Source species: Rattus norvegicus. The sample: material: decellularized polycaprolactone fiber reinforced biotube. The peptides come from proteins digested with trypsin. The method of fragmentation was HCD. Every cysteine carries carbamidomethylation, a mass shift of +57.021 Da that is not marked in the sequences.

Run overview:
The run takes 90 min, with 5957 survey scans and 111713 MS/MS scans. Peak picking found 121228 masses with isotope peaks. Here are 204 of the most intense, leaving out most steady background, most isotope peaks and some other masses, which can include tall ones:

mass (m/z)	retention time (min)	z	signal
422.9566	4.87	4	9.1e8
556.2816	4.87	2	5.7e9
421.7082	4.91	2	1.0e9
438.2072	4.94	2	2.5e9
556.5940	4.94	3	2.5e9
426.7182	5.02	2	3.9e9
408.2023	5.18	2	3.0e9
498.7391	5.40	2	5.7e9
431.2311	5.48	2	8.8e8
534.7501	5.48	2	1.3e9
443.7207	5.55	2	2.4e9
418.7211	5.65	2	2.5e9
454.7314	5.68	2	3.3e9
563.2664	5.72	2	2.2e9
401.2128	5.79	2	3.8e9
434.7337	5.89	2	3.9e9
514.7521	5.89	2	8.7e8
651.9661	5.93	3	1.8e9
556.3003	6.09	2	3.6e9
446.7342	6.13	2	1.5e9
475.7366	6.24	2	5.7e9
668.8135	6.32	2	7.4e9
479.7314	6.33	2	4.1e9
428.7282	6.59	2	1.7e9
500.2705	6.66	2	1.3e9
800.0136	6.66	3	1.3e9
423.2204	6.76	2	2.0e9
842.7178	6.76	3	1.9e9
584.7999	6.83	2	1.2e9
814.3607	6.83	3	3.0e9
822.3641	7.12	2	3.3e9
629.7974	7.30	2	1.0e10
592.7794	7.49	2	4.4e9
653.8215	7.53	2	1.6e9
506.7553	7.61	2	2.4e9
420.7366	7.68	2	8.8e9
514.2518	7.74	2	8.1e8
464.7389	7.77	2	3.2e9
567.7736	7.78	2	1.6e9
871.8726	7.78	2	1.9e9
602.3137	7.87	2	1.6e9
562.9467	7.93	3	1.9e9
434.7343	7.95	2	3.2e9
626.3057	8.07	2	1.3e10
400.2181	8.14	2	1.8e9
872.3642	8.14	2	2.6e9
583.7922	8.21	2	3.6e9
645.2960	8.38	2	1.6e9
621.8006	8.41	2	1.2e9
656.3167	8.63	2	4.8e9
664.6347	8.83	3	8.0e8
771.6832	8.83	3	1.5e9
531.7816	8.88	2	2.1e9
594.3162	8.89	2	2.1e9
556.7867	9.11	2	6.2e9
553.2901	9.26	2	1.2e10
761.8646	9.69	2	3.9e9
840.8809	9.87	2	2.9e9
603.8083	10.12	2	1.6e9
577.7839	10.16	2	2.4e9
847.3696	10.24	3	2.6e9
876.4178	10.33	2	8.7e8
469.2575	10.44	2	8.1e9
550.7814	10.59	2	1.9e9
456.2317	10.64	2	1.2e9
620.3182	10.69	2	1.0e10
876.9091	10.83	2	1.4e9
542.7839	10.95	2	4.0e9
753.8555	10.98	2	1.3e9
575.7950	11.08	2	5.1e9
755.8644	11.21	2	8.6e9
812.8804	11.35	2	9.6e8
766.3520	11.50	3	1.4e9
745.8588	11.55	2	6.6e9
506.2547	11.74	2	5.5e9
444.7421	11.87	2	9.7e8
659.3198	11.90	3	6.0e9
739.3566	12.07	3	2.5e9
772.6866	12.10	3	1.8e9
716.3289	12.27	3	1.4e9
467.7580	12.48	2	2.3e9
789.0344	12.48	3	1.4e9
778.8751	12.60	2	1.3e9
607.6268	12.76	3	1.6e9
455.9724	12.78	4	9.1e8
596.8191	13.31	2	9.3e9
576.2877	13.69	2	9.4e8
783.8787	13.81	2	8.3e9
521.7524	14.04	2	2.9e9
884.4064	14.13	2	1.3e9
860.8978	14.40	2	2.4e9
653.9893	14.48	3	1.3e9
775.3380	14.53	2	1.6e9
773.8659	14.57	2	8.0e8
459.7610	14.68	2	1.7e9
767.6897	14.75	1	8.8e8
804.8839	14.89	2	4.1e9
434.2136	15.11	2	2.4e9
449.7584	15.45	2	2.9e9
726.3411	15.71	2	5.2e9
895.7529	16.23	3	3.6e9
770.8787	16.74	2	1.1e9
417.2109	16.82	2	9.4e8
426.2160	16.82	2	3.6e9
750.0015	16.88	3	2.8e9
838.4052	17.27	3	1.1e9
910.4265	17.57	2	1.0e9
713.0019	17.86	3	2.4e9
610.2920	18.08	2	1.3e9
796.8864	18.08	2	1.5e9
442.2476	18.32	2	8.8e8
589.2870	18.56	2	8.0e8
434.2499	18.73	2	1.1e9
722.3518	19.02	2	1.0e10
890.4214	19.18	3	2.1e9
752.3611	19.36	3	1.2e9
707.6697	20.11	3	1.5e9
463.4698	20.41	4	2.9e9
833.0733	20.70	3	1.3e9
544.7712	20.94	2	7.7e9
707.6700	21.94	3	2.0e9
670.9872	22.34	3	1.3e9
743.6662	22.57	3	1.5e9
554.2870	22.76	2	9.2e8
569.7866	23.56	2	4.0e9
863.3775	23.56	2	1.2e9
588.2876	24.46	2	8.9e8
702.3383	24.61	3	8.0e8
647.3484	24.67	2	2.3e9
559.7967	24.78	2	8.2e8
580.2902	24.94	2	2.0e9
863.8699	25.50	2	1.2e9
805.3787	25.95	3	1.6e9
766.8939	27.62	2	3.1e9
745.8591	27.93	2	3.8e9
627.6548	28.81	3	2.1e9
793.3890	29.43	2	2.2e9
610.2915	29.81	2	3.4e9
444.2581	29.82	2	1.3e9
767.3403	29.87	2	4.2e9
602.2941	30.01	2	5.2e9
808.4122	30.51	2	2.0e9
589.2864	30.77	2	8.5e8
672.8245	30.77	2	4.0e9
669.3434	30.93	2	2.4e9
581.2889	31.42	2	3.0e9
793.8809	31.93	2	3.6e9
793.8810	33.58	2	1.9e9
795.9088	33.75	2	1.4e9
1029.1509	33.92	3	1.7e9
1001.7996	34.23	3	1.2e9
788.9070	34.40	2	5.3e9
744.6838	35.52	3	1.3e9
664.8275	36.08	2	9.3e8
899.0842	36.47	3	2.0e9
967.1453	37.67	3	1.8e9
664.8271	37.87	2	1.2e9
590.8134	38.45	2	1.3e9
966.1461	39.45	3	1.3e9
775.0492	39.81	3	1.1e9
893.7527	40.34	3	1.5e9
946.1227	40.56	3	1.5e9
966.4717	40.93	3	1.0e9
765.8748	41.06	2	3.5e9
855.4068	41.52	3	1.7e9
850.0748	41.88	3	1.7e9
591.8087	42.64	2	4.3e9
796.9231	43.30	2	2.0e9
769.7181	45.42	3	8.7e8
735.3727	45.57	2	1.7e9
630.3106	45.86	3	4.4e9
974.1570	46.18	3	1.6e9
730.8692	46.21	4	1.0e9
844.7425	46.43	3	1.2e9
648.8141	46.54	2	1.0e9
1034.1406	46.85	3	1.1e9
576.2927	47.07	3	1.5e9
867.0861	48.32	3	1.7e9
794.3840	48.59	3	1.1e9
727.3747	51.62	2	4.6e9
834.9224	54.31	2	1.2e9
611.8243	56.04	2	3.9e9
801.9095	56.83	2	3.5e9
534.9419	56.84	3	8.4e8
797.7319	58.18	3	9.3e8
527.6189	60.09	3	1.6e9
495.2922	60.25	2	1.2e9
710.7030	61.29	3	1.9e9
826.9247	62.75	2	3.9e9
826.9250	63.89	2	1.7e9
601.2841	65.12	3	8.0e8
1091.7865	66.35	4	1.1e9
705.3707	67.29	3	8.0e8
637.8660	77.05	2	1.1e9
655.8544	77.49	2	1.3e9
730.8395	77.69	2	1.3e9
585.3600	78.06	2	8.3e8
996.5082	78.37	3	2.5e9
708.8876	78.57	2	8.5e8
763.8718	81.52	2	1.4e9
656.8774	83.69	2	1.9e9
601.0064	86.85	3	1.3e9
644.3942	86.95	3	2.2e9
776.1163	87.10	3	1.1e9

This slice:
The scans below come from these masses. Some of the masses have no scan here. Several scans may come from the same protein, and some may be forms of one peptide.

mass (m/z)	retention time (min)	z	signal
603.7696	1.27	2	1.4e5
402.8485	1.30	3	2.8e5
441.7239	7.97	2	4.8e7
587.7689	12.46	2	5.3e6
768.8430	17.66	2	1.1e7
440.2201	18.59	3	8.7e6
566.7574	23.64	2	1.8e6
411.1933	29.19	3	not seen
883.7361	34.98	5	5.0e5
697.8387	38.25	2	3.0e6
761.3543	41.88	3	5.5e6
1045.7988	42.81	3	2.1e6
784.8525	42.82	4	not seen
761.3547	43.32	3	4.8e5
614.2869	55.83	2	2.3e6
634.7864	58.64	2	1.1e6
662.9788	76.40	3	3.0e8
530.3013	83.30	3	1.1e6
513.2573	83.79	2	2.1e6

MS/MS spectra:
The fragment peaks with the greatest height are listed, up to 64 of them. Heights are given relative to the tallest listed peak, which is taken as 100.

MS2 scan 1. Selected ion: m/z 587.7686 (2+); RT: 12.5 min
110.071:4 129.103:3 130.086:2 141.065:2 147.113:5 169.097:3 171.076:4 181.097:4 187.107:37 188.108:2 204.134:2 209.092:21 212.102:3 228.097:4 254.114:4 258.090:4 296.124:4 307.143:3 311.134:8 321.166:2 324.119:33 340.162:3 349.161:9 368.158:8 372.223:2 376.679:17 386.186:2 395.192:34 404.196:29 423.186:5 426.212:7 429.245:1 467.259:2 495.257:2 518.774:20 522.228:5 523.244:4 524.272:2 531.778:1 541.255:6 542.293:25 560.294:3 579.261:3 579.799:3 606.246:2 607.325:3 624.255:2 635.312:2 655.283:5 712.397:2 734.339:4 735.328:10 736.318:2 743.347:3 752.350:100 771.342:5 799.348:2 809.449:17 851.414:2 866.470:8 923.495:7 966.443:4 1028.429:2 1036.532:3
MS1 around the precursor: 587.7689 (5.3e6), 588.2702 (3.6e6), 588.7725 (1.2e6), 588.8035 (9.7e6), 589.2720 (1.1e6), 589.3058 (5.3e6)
Peptide: (-17.03)-QPDVPNHPCK
Match probability: 99%
Protein: Prolow-density lipoprotein receptor-related protein 1 (Lrp1, G3V928)
Peak identities:
immonium H 110.07
y1-H2O 129.10
y1-NH3 130.09
y1 147.11
a2 181.10
b2 209.09
PN internal 212.10
PC internal 258.09
a3 296.12
y2 307.14
b3 324.12
PNH internal 349.16
y6²⁺ 376.68
y3-H2O 386.19
a4 395.19
y3 404.20
b4 423.19
y7²⁺ 426.21
y9-H2O²⁺ 523.24
y4 541.26
prec-NH3²⁺ 579.26
PNHPC internal 606.25
y6-NH3 735.33
a7 743.35
y6 752.35
b7 771.34
y7 851.41
y8 966.44
b9 1028.43

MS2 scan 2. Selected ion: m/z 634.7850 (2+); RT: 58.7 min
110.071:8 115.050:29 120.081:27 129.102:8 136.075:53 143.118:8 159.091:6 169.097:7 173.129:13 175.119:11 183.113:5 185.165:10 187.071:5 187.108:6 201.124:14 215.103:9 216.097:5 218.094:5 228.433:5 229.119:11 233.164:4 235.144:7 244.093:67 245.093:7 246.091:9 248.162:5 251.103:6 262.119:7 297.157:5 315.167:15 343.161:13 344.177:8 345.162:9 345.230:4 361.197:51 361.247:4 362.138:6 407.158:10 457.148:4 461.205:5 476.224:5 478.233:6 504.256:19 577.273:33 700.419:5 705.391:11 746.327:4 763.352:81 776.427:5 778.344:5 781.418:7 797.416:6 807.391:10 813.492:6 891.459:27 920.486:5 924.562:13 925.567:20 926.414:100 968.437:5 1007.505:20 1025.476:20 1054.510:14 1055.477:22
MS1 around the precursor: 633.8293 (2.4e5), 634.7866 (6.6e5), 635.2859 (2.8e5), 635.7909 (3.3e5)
Peptide: GGEVYWTDWR
Match probability: 99%
Protein: Prolow-density lipoprotein receptor-related protein 1 (Lrp1, G3V928)
Peak identities:
b2 115.05
immonium Y 136.08
immonium W 159.09
y1 175.12
GE internal 187.07
EV-CO internal 201.12
a3 216.10
EV internal 229.12
b3 244.09
a4 315.17
b4 343.16
y2 361.20
y3 476.22
y4 577.27
y5-NH3 746.33
y5 763.35
y6 926.41
y7 1025.48

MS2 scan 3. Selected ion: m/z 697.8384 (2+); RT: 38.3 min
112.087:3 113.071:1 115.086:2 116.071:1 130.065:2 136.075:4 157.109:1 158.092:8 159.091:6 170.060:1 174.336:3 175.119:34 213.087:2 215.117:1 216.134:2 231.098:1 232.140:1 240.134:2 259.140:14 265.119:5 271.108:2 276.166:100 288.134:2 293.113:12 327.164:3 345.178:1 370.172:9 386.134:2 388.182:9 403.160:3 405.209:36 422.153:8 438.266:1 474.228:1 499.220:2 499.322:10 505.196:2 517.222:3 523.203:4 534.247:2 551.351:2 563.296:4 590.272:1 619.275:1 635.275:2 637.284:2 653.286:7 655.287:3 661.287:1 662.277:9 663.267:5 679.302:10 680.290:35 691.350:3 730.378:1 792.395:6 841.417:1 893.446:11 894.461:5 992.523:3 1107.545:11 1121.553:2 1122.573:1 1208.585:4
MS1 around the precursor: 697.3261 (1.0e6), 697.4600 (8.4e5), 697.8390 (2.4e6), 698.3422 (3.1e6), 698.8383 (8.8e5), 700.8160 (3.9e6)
Peptide: WTDVTTQGSMIR
Match probability: 99%
Protein: Prolow-density lipoprotein receptor-related protein 1 (Lrp1, G3V928)
Peak identities:
immonium R-NH3 112.09
y1-H2O 157.11
y1-NH3 158.09
immonium W 159.09
y1 175.12
b2 288.13
TTQG internal 388.18
b3 403.16
y5 563.30
y6 691.35
y7 792.40
y8 893.45
y9 992.52
y10 1107.55
y11 1208.59

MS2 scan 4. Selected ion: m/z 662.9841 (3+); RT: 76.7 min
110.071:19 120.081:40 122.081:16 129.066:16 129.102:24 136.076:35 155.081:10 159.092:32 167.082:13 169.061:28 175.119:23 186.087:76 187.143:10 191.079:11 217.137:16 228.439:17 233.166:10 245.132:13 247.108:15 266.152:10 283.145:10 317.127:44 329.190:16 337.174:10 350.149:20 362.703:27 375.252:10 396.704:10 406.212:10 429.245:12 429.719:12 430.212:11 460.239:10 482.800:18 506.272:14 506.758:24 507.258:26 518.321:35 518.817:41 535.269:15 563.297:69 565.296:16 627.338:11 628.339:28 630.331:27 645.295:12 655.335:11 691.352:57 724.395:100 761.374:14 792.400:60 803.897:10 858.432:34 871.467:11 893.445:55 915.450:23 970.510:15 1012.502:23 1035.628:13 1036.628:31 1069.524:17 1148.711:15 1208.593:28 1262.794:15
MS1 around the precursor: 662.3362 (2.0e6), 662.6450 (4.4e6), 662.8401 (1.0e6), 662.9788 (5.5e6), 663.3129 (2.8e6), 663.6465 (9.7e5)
Compared with scan 3, this peptide measures about 592.27 Da heavier. The peaks in common include that scan's y1, y5, y6, y7, y8 and y11.
Peptide: GQMIYWTDVTTQGSMIR
Match probability: 99%
Protein: Prolow-density lipoprotein receptor-related protein 1 (Lrp1, G3V928)
Peak identities:
immonium Y 136.08
immonium W 159.09
b2-NH3 169.06
y1 175.12
b2 186.09
b3 317.13
y6-H2O²⁺ 337.17
y7²⁺ 396.70
b4 430.21
y4 506.27
y5 563.30
y6 691.35
y7 792.40
y8 893.45
y11 1208.59

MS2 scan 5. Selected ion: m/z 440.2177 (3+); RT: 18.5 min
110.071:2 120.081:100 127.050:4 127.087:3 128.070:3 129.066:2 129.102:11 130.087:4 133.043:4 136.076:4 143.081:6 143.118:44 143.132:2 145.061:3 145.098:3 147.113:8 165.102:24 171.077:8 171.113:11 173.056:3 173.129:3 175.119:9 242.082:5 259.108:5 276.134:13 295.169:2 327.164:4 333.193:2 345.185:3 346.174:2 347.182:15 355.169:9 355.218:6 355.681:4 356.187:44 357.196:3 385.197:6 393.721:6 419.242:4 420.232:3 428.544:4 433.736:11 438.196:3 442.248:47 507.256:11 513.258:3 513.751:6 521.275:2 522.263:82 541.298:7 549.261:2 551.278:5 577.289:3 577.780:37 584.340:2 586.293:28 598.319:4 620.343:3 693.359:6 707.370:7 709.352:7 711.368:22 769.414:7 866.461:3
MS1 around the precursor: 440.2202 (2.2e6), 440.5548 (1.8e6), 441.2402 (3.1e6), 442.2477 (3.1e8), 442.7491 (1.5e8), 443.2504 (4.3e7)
Peptide: FQCPPNRPFR
Match probability: 90%
Protein: Prolow-density lipoprotein receptor-related protein 1 (Lrp1, G3V928)
Peak identities:
immonium F 120.08
immonium C(cam) 133.04
y1 175.12
b2-NH3 259.11
b2 276.13
y7³⁺ 295.17
y6²⁺ 393.72
y3 419.24
y7-NH3²⁺ 433.74
y7²⁺ 442.25
y8-NH3²⁺ 513.75
y8²⁺ 522.26
y9-NH3²⁺ 577.78
y9²⁺ 586.29
y6-NH3 769.41
y7-NH3 866.46

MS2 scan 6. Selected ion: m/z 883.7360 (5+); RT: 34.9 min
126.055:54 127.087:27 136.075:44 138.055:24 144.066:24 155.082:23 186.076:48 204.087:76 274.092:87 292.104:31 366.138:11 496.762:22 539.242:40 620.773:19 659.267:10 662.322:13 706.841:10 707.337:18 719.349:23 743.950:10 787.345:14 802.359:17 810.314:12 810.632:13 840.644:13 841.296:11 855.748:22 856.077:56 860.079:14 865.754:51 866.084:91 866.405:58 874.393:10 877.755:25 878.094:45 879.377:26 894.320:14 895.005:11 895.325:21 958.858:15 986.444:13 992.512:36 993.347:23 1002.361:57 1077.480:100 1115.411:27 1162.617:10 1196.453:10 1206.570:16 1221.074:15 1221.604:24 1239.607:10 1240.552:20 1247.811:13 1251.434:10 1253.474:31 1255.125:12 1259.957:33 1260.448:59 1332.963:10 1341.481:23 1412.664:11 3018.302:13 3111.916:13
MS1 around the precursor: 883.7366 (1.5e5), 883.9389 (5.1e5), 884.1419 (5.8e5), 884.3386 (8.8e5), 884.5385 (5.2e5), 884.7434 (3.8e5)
Peptide: no peptide assigned

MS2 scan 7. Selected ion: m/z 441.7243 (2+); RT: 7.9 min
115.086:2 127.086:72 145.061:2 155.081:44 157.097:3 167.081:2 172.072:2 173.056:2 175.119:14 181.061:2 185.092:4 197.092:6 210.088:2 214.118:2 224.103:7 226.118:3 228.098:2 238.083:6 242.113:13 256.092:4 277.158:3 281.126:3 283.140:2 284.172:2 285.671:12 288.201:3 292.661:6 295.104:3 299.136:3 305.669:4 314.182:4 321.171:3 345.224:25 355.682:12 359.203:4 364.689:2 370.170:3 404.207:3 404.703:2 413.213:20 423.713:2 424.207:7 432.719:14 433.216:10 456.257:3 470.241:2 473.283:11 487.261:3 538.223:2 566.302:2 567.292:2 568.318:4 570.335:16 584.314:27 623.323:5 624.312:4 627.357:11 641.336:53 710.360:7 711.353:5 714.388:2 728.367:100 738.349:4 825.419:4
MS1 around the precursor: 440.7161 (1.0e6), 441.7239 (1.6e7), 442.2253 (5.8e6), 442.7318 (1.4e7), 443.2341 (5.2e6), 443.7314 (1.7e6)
Peptide: SPGGE(-18.01)QGLR
Match probability: 90%
Protein: Rabphilin-3A (Rph3a, P47709)
Peak identities:
a2 157.10
b2-H2O 167.08
y1 175.12
b2 185.09
a3 214.12
b3-H2O 224.10
b3 242.11
b4-H2O 281.13
y2 288.20
y5²⁺ 292.66
b4 299.14
y6²⁺ 321.17
y3 345.22
prec-H2O²⁺ 432.72
prec-NH3²⁺ 433.22
y4-NH3 456.26
y4 473.28
b6 538.22
y5-H2O 566.30
y5-NH3 567.29
y5 584.31
y6-H2O 623.32
y6-NH3 624.31
y6 641.34

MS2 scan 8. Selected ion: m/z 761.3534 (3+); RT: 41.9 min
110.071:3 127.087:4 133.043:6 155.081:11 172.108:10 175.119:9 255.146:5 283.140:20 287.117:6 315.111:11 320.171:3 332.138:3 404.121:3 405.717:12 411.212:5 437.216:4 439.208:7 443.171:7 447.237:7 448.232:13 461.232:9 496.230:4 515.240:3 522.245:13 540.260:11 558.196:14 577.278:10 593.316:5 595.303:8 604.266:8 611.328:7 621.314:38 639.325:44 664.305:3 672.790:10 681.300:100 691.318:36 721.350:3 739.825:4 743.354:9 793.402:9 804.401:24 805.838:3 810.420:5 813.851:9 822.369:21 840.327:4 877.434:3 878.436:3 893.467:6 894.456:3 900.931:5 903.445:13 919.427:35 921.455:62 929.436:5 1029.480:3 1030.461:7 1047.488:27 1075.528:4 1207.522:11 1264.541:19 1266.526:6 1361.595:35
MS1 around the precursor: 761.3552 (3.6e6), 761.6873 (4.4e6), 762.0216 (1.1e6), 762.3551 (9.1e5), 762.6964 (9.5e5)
Peptide: PGFHTVPGQPGCQDINECLR
Match probability: 99%
Protein: Prolow-density lipoprotein receptor-related protein 1 (Lrp1, G3V928)
Peak identities:
immonium H 110.07
a2 127.09
immonium C(cam) 133.04
b2 155.08
y1 175.12
PGQ internal 283.14
PGC internal 315.11
b6²⁺ 320.17
CQD internal 404.12
a4 411.21
PGQPG internal 437.22
b4 439.21
QPGC internal 443.17
y3 448.23
b9²⁺ 461.23
y8-H2O²⁺ 515.24
b5-H2O 522.25
b5 540.26
PGCQD internal 558.20
y4 577.28
y9²⁺ 604.27
a6 611.33
b6-H2O 621.31
b6 639.33
y11-NH3²⁺ 672.79
y11²⁺ 681.30
y5 691.32
b14²⁺ 739.83
b8 793.40
y6 804.40
y14-NH3²⁺ 813.85
y14²⁺ 822.37
a9 893.47
b9-H2O 903.45
y7 919.43
b9 921.46
y8-H2O 1029.48
y8-NH3 1030.46
y8 1047.49
b11 1075.53
y9 1207.52
y10 1264.54
y11 1361.60

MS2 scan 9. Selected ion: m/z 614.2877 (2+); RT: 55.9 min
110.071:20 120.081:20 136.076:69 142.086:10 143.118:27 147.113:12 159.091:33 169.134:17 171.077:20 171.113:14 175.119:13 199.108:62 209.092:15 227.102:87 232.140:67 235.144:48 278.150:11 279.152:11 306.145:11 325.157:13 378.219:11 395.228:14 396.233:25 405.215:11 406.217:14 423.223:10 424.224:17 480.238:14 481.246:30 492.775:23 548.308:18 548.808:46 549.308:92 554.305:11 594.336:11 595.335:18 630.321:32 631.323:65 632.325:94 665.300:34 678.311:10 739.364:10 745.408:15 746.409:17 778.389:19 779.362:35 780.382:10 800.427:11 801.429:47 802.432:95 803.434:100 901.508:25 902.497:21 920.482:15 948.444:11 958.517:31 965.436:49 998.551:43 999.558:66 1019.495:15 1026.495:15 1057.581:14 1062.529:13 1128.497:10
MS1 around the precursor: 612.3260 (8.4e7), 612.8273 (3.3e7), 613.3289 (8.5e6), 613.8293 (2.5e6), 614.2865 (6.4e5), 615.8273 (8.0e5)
Peptide: VYWTDWETK
Match probability: 85%
Protein: Prolow-density lipoprotein receptor-related protein 1 (Lrp1, G3V928)
Peak identities:
immonium Y 136.08
y1 147.11
immonium W 159.09
a2 235.14
b5 665.30
y5 678.31
y6 779.36
y7 965.44
y8 1128.50

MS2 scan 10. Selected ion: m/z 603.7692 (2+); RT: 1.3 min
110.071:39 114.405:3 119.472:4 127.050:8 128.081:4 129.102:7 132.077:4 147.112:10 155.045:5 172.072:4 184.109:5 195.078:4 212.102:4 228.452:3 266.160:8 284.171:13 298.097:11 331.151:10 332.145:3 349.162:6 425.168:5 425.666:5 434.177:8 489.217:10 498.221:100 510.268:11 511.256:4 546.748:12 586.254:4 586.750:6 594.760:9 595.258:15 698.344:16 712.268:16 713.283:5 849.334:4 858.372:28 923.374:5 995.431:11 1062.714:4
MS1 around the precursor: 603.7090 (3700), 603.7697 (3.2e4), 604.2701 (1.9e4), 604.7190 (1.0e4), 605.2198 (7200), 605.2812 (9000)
Peptide: NPHCTSPEHK
Match probability: 99%
Protein: Prolow-density lipoprotein receptor-related protein 1 (Lrp1, G3V928)
Peak identities:
immonium H 110.07
y1-H2O 129.10
y1 147.11
a2 184.11
b2-NH3 195.08
b2 212.10
y2-H2O 266.16
y2 284.17
HC internal 298.10
b3-H2O 331.15
b3 349.16
y8-H2O²⁺ 489.22
y8²⁺ 498.22
y4 510.27
y9²⁺ 546.75
prec-H2O²⁺ 594.76
prec-NH3²⁺ 595.26
y6 698.34
y7 858.37
b8 923.37
y8 995.43

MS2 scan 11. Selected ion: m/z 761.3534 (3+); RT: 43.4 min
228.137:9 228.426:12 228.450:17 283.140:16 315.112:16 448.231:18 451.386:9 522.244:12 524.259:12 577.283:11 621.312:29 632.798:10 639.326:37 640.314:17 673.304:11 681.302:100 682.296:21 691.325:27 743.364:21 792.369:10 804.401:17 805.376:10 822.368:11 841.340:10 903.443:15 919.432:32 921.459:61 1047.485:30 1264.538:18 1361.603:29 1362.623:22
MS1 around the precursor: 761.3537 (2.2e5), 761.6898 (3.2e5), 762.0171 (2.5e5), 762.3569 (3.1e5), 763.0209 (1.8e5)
The same precursor as scan 8, but 2 min later. Recurring here: scan 8's y5, y6, y7, y8, y10, y11, y11²⁺ and y14²⁺.
Peptide: PGFHTVPGQPGCQDINECLR
Match probability: 90%
Protein: Prolow-density lipoprotein receptor-related protein 1 (Lrp1, G3V928)
Peak identities:
IN internal 228.14
PGQ internal 283.14
PGC internal 315.11
y3 448.23
b5-H2O 522.24
y4 577.28
b6-H2O 621.31
b6 639.33
y5-H2O 673.30
y11²⁺ 681.30
y5 691.33
y6 804.40
y14²⁺ 822.37
b9-H2O 903.44
y7 919.43
b9 921.46
y8 1047.49
y10 1264.54
y11 1361.60

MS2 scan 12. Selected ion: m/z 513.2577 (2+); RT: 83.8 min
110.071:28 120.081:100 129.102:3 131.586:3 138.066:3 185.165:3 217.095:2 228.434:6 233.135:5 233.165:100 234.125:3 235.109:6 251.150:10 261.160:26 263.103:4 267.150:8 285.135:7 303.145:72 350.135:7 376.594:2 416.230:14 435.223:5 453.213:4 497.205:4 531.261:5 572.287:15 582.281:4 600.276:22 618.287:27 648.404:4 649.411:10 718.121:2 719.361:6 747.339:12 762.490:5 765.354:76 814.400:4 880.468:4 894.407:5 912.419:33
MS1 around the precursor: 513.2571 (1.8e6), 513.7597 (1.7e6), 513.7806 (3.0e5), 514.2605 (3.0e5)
Peptide: IFFSDIHF
Match probability: 99%
Protein: Prolow-density lipoprotein receptor-related protein 1 (Lrp1, G3V928)
Peak identities:
immonium H 110.07
immonium F 120.08
FS-H2O internal 217.10
a2 233.17
FS internal 235.11
IH internal 251.15
b2 261.16
y2-H2O 285.14
y2 303.15
FSD internal 350.14
y3 416.23
FFSD internal 497.21
y4 531.26
y5-H2O 600.28
y5 618.29
y6-H2O 747.34
y6 765.35
y7-H2O 894.41
y7 912.42

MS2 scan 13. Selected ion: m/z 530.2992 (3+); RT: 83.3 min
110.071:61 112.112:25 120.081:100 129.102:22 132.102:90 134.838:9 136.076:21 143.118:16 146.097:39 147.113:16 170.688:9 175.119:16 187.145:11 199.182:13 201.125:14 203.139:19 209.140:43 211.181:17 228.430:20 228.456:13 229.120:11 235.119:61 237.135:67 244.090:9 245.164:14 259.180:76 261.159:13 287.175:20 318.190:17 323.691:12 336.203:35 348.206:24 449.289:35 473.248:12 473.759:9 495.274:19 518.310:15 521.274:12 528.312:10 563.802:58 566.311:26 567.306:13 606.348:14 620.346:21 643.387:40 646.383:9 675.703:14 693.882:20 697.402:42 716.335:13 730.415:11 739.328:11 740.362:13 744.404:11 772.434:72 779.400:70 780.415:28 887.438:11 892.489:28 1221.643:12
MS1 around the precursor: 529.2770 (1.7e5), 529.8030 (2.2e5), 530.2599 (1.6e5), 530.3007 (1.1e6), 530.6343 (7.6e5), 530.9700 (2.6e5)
Peptide: HVVLSQDIPHIFAL
Match probability: 99%
Protein: Prolow-density lipoprotein receptor-related protein 1 (Lrp1, G3V928)
Peak identities:
immonium H 110.07
immonium F 120.08
y1 132.10
LS internal 201.13
y2 203.14
a2 209.14
DI internal 229.12
PH internal 235.12
b2 237.14
QD internal 244.09
IF internal 261.16
b3-H2O 318.19
b6-H2O²⁺ 323.69
b3 336.20
IPH internal 348.21
b4 449.29
b9²⁺ 495.27
b5-H2O 518.31
b10²⁺ 563.80
PHIFA internal 566.31
b11²⁺ 620.35
b12²⁺ 693.88
y6 697.40
b7 779.40
b8 892.49

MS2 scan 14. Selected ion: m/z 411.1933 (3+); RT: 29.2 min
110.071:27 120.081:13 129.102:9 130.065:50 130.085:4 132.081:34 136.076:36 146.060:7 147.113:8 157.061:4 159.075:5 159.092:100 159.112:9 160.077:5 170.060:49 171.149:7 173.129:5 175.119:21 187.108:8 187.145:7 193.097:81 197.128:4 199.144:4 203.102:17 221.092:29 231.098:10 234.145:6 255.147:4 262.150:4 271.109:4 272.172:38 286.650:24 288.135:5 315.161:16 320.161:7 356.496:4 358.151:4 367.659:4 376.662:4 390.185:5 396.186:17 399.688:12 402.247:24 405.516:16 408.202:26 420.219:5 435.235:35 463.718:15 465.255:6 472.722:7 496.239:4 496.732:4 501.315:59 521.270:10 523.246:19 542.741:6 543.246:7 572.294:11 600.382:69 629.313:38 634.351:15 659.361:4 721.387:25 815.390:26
Peptide: WTEWGHYPR
Match probability: 99%
Protein: Prolow-density lipoprotein receptor-related protein 1 (Lrp1, G3V928)
Peak identities:
immonium H 110.07
immonium Y 136.08
immonium W 159.09
y1 175.12
TE-CO internal 203.10
TE internal 231.10
y2-NH3 255.15
y2 272.17
y4²⁺ 286.65
b2 288.14
y5²⁺ 315.16
GHY internal 358.15
y6-NH3²⁺ 399.69
prec-NH3³⁺ 405.52
y6²⁺ 408.20
y3 435.24
y7-H2O²⁺ 463.72
y7²⁺ 472.72
y8²⁺ 523.25
y4 572.29
y5 629.31
y6 815.39

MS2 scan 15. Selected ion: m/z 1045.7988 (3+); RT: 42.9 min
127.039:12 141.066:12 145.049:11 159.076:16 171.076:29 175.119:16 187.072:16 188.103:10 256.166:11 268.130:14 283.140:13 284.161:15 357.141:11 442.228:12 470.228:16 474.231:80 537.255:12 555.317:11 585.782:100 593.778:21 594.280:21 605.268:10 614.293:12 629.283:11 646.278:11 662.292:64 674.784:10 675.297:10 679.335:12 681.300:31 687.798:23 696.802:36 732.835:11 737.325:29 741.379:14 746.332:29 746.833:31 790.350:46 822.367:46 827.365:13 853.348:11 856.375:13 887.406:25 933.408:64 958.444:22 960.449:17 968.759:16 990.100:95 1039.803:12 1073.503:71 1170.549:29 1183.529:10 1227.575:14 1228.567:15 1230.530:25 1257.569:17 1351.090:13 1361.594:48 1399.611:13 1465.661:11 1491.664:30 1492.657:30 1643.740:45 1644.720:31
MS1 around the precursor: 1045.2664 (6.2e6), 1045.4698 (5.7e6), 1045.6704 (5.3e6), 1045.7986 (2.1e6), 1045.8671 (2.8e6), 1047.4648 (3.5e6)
Peptide: AAYCACRPGFHTVPGQPGCQDINECLR as its M+1 isotope
Match probability: 60%
Protein: Prolow-density lipoprotein receptor-related protein 1 (Lrp1, G3V928), if the peptide is right
Peak identities:
y1 175.12
PGQ internal 283.14
b11²⁺ 646.28
y11²⁺ 681.30
b12-H2O²⁺ 687.80
b12²⁺ 696.80
b13-H2O²⁺ 737.33
b13²⁺ 746.33
b13²⁺+i 746.83
y14²⁺ 822.37
b7 853.35
b16²⁺ 887.41
y11 1361.59
b13 1491.66
b13+i 1492.66
y14 1643.74

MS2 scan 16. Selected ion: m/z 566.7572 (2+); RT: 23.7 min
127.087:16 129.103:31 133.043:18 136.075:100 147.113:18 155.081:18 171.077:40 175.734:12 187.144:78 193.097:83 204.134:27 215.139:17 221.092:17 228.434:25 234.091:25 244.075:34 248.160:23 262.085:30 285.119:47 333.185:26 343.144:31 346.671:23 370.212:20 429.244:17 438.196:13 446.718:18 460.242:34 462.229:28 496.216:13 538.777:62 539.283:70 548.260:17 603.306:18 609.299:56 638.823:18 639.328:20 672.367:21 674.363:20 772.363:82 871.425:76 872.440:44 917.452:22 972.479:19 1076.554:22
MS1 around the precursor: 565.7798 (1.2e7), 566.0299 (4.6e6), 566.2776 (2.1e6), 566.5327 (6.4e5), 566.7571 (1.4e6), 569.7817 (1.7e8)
Peptide: CTVYFEGTR
Match probability: 99%
Protein: Prolow-density lipoprotein receptor-related protein 1 (Lrp1, G3V928)
Peak identities:
a1 133.04
immonium Y 136.08
a2 234.09
b2-H2O 244.08
b2 262.09
y3 333.19
b3-H2O 343.14
y4 462.23
y5 609.30
y6 772.36
y7 871.43
y8 972.48

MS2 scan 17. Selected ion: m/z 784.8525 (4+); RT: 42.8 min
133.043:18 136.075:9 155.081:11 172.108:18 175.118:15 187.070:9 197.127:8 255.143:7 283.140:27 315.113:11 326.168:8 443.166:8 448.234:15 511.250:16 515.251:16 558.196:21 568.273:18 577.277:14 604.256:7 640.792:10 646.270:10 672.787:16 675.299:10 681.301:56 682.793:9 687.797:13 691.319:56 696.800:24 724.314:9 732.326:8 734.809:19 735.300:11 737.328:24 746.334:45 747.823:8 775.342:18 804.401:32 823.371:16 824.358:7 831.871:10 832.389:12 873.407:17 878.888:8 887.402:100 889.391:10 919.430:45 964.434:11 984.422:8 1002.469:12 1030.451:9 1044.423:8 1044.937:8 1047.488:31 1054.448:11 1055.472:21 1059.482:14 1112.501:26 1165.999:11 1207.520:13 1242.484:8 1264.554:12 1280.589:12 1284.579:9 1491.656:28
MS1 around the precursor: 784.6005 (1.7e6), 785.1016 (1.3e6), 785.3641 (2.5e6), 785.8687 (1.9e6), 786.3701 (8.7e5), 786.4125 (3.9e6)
Peptide: AAYCACRPGFHTVPGQPGCQDINECLR as its M+2 isotope
Match probability: 99%
Protein: Prolow-density lipoprotein receptor-related protein 1 (Lrp1, G3V928)
Peak identities:
immonium C(cam) 133.04
immonium Y 136.08
PG internal 155.08
y1 175.12
VP internal 197.13
PGQ internal 283.14
PGC internal 315.11
y3 448.23
PGCQD internal 558.20
y4 577.28
y9²⁺ 604.26
b11²⁺ 646.27
y11-NH3²⁺ 672.79
y11²⁺ 681.30
b12-H2O²⁺ 687.80
y5 691.32
b12²⁺ 696.80
b13-H2O²⁺ 737.33
b13²⁺ 746.33
y6 804.40
b15²⁺ 823.37
b16-NH3²⁺ 878.89
b16²⁺ 887.40
y7 919.43
b18²⁺ 964.43
y8-NH3 1030.45
y8 1047.49
y18-H2O²⁺ 1055.47
b21²⁺ 1166.00
y9 1207.52
b13 1491.66

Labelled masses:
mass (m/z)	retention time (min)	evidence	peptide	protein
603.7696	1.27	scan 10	NPHCTSPEHK	Lrp1
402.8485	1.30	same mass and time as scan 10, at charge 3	NPHCTSPEHK	Lrp1
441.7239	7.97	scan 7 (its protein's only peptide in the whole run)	SPGGE(-18.01)QGLR	Rph3a (rests on one peptide)
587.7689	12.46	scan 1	(-17.03)-QPDVPNHPCK	Lrp1
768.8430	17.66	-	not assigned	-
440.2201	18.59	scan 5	FQCPPNRPFR	Lrp1
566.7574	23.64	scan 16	CTVYFEGTR	Lrp1
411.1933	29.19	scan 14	WTEWGHYPR	Lrp1
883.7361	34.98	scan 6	not assigned	-
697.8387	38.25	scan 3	WTDVTTQGSMIR	Lrp1
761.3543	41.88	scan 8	PGFHTVPGQPGCQDINECLR	Lrp1
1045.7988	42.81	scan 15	AAYCACRPGFHTVPGQPGCQDINECLR as its M+1 isotope (uncertain)	Lrp1, if the peptide is right
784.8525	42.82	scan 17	AAYCACRPGFHTVPGQPGCQDINECLR as its M+2 isotope	Lrp1
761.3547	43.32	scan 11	PGFHTVPGQPGCQDINECLR	Lrp1
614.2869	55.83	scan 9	VYWTDWETK	Lrp1
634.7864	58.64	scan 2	GGEVYWTDWR	Lrp1
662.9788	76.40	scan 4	GQMIYWTDVTTQGSMIR	Lrp1
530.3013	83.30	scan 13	HVVLSQDIPHIFAL	Lrp1
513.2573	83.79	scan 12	IFFSDIHF	Lrp1

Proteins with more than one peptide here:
- Scans 1, 2, 3, 4, 5, 8, 9, 10, 11, 12, 13, 14, 16 and 17: 13 peptides of Prolow-density lipoprotein receptor-related protein 1 (Lrp1, G3V928). These scans cover residues 1489-1498, 2025-2033, 2256-2263, 2895-2904, 3069-3085, 3225-3238, 3245-3253, 3287-3296, 3694-3703, 3805-3831 and 4331-4339 of its 4545 residues. Scan 15 may belong here too.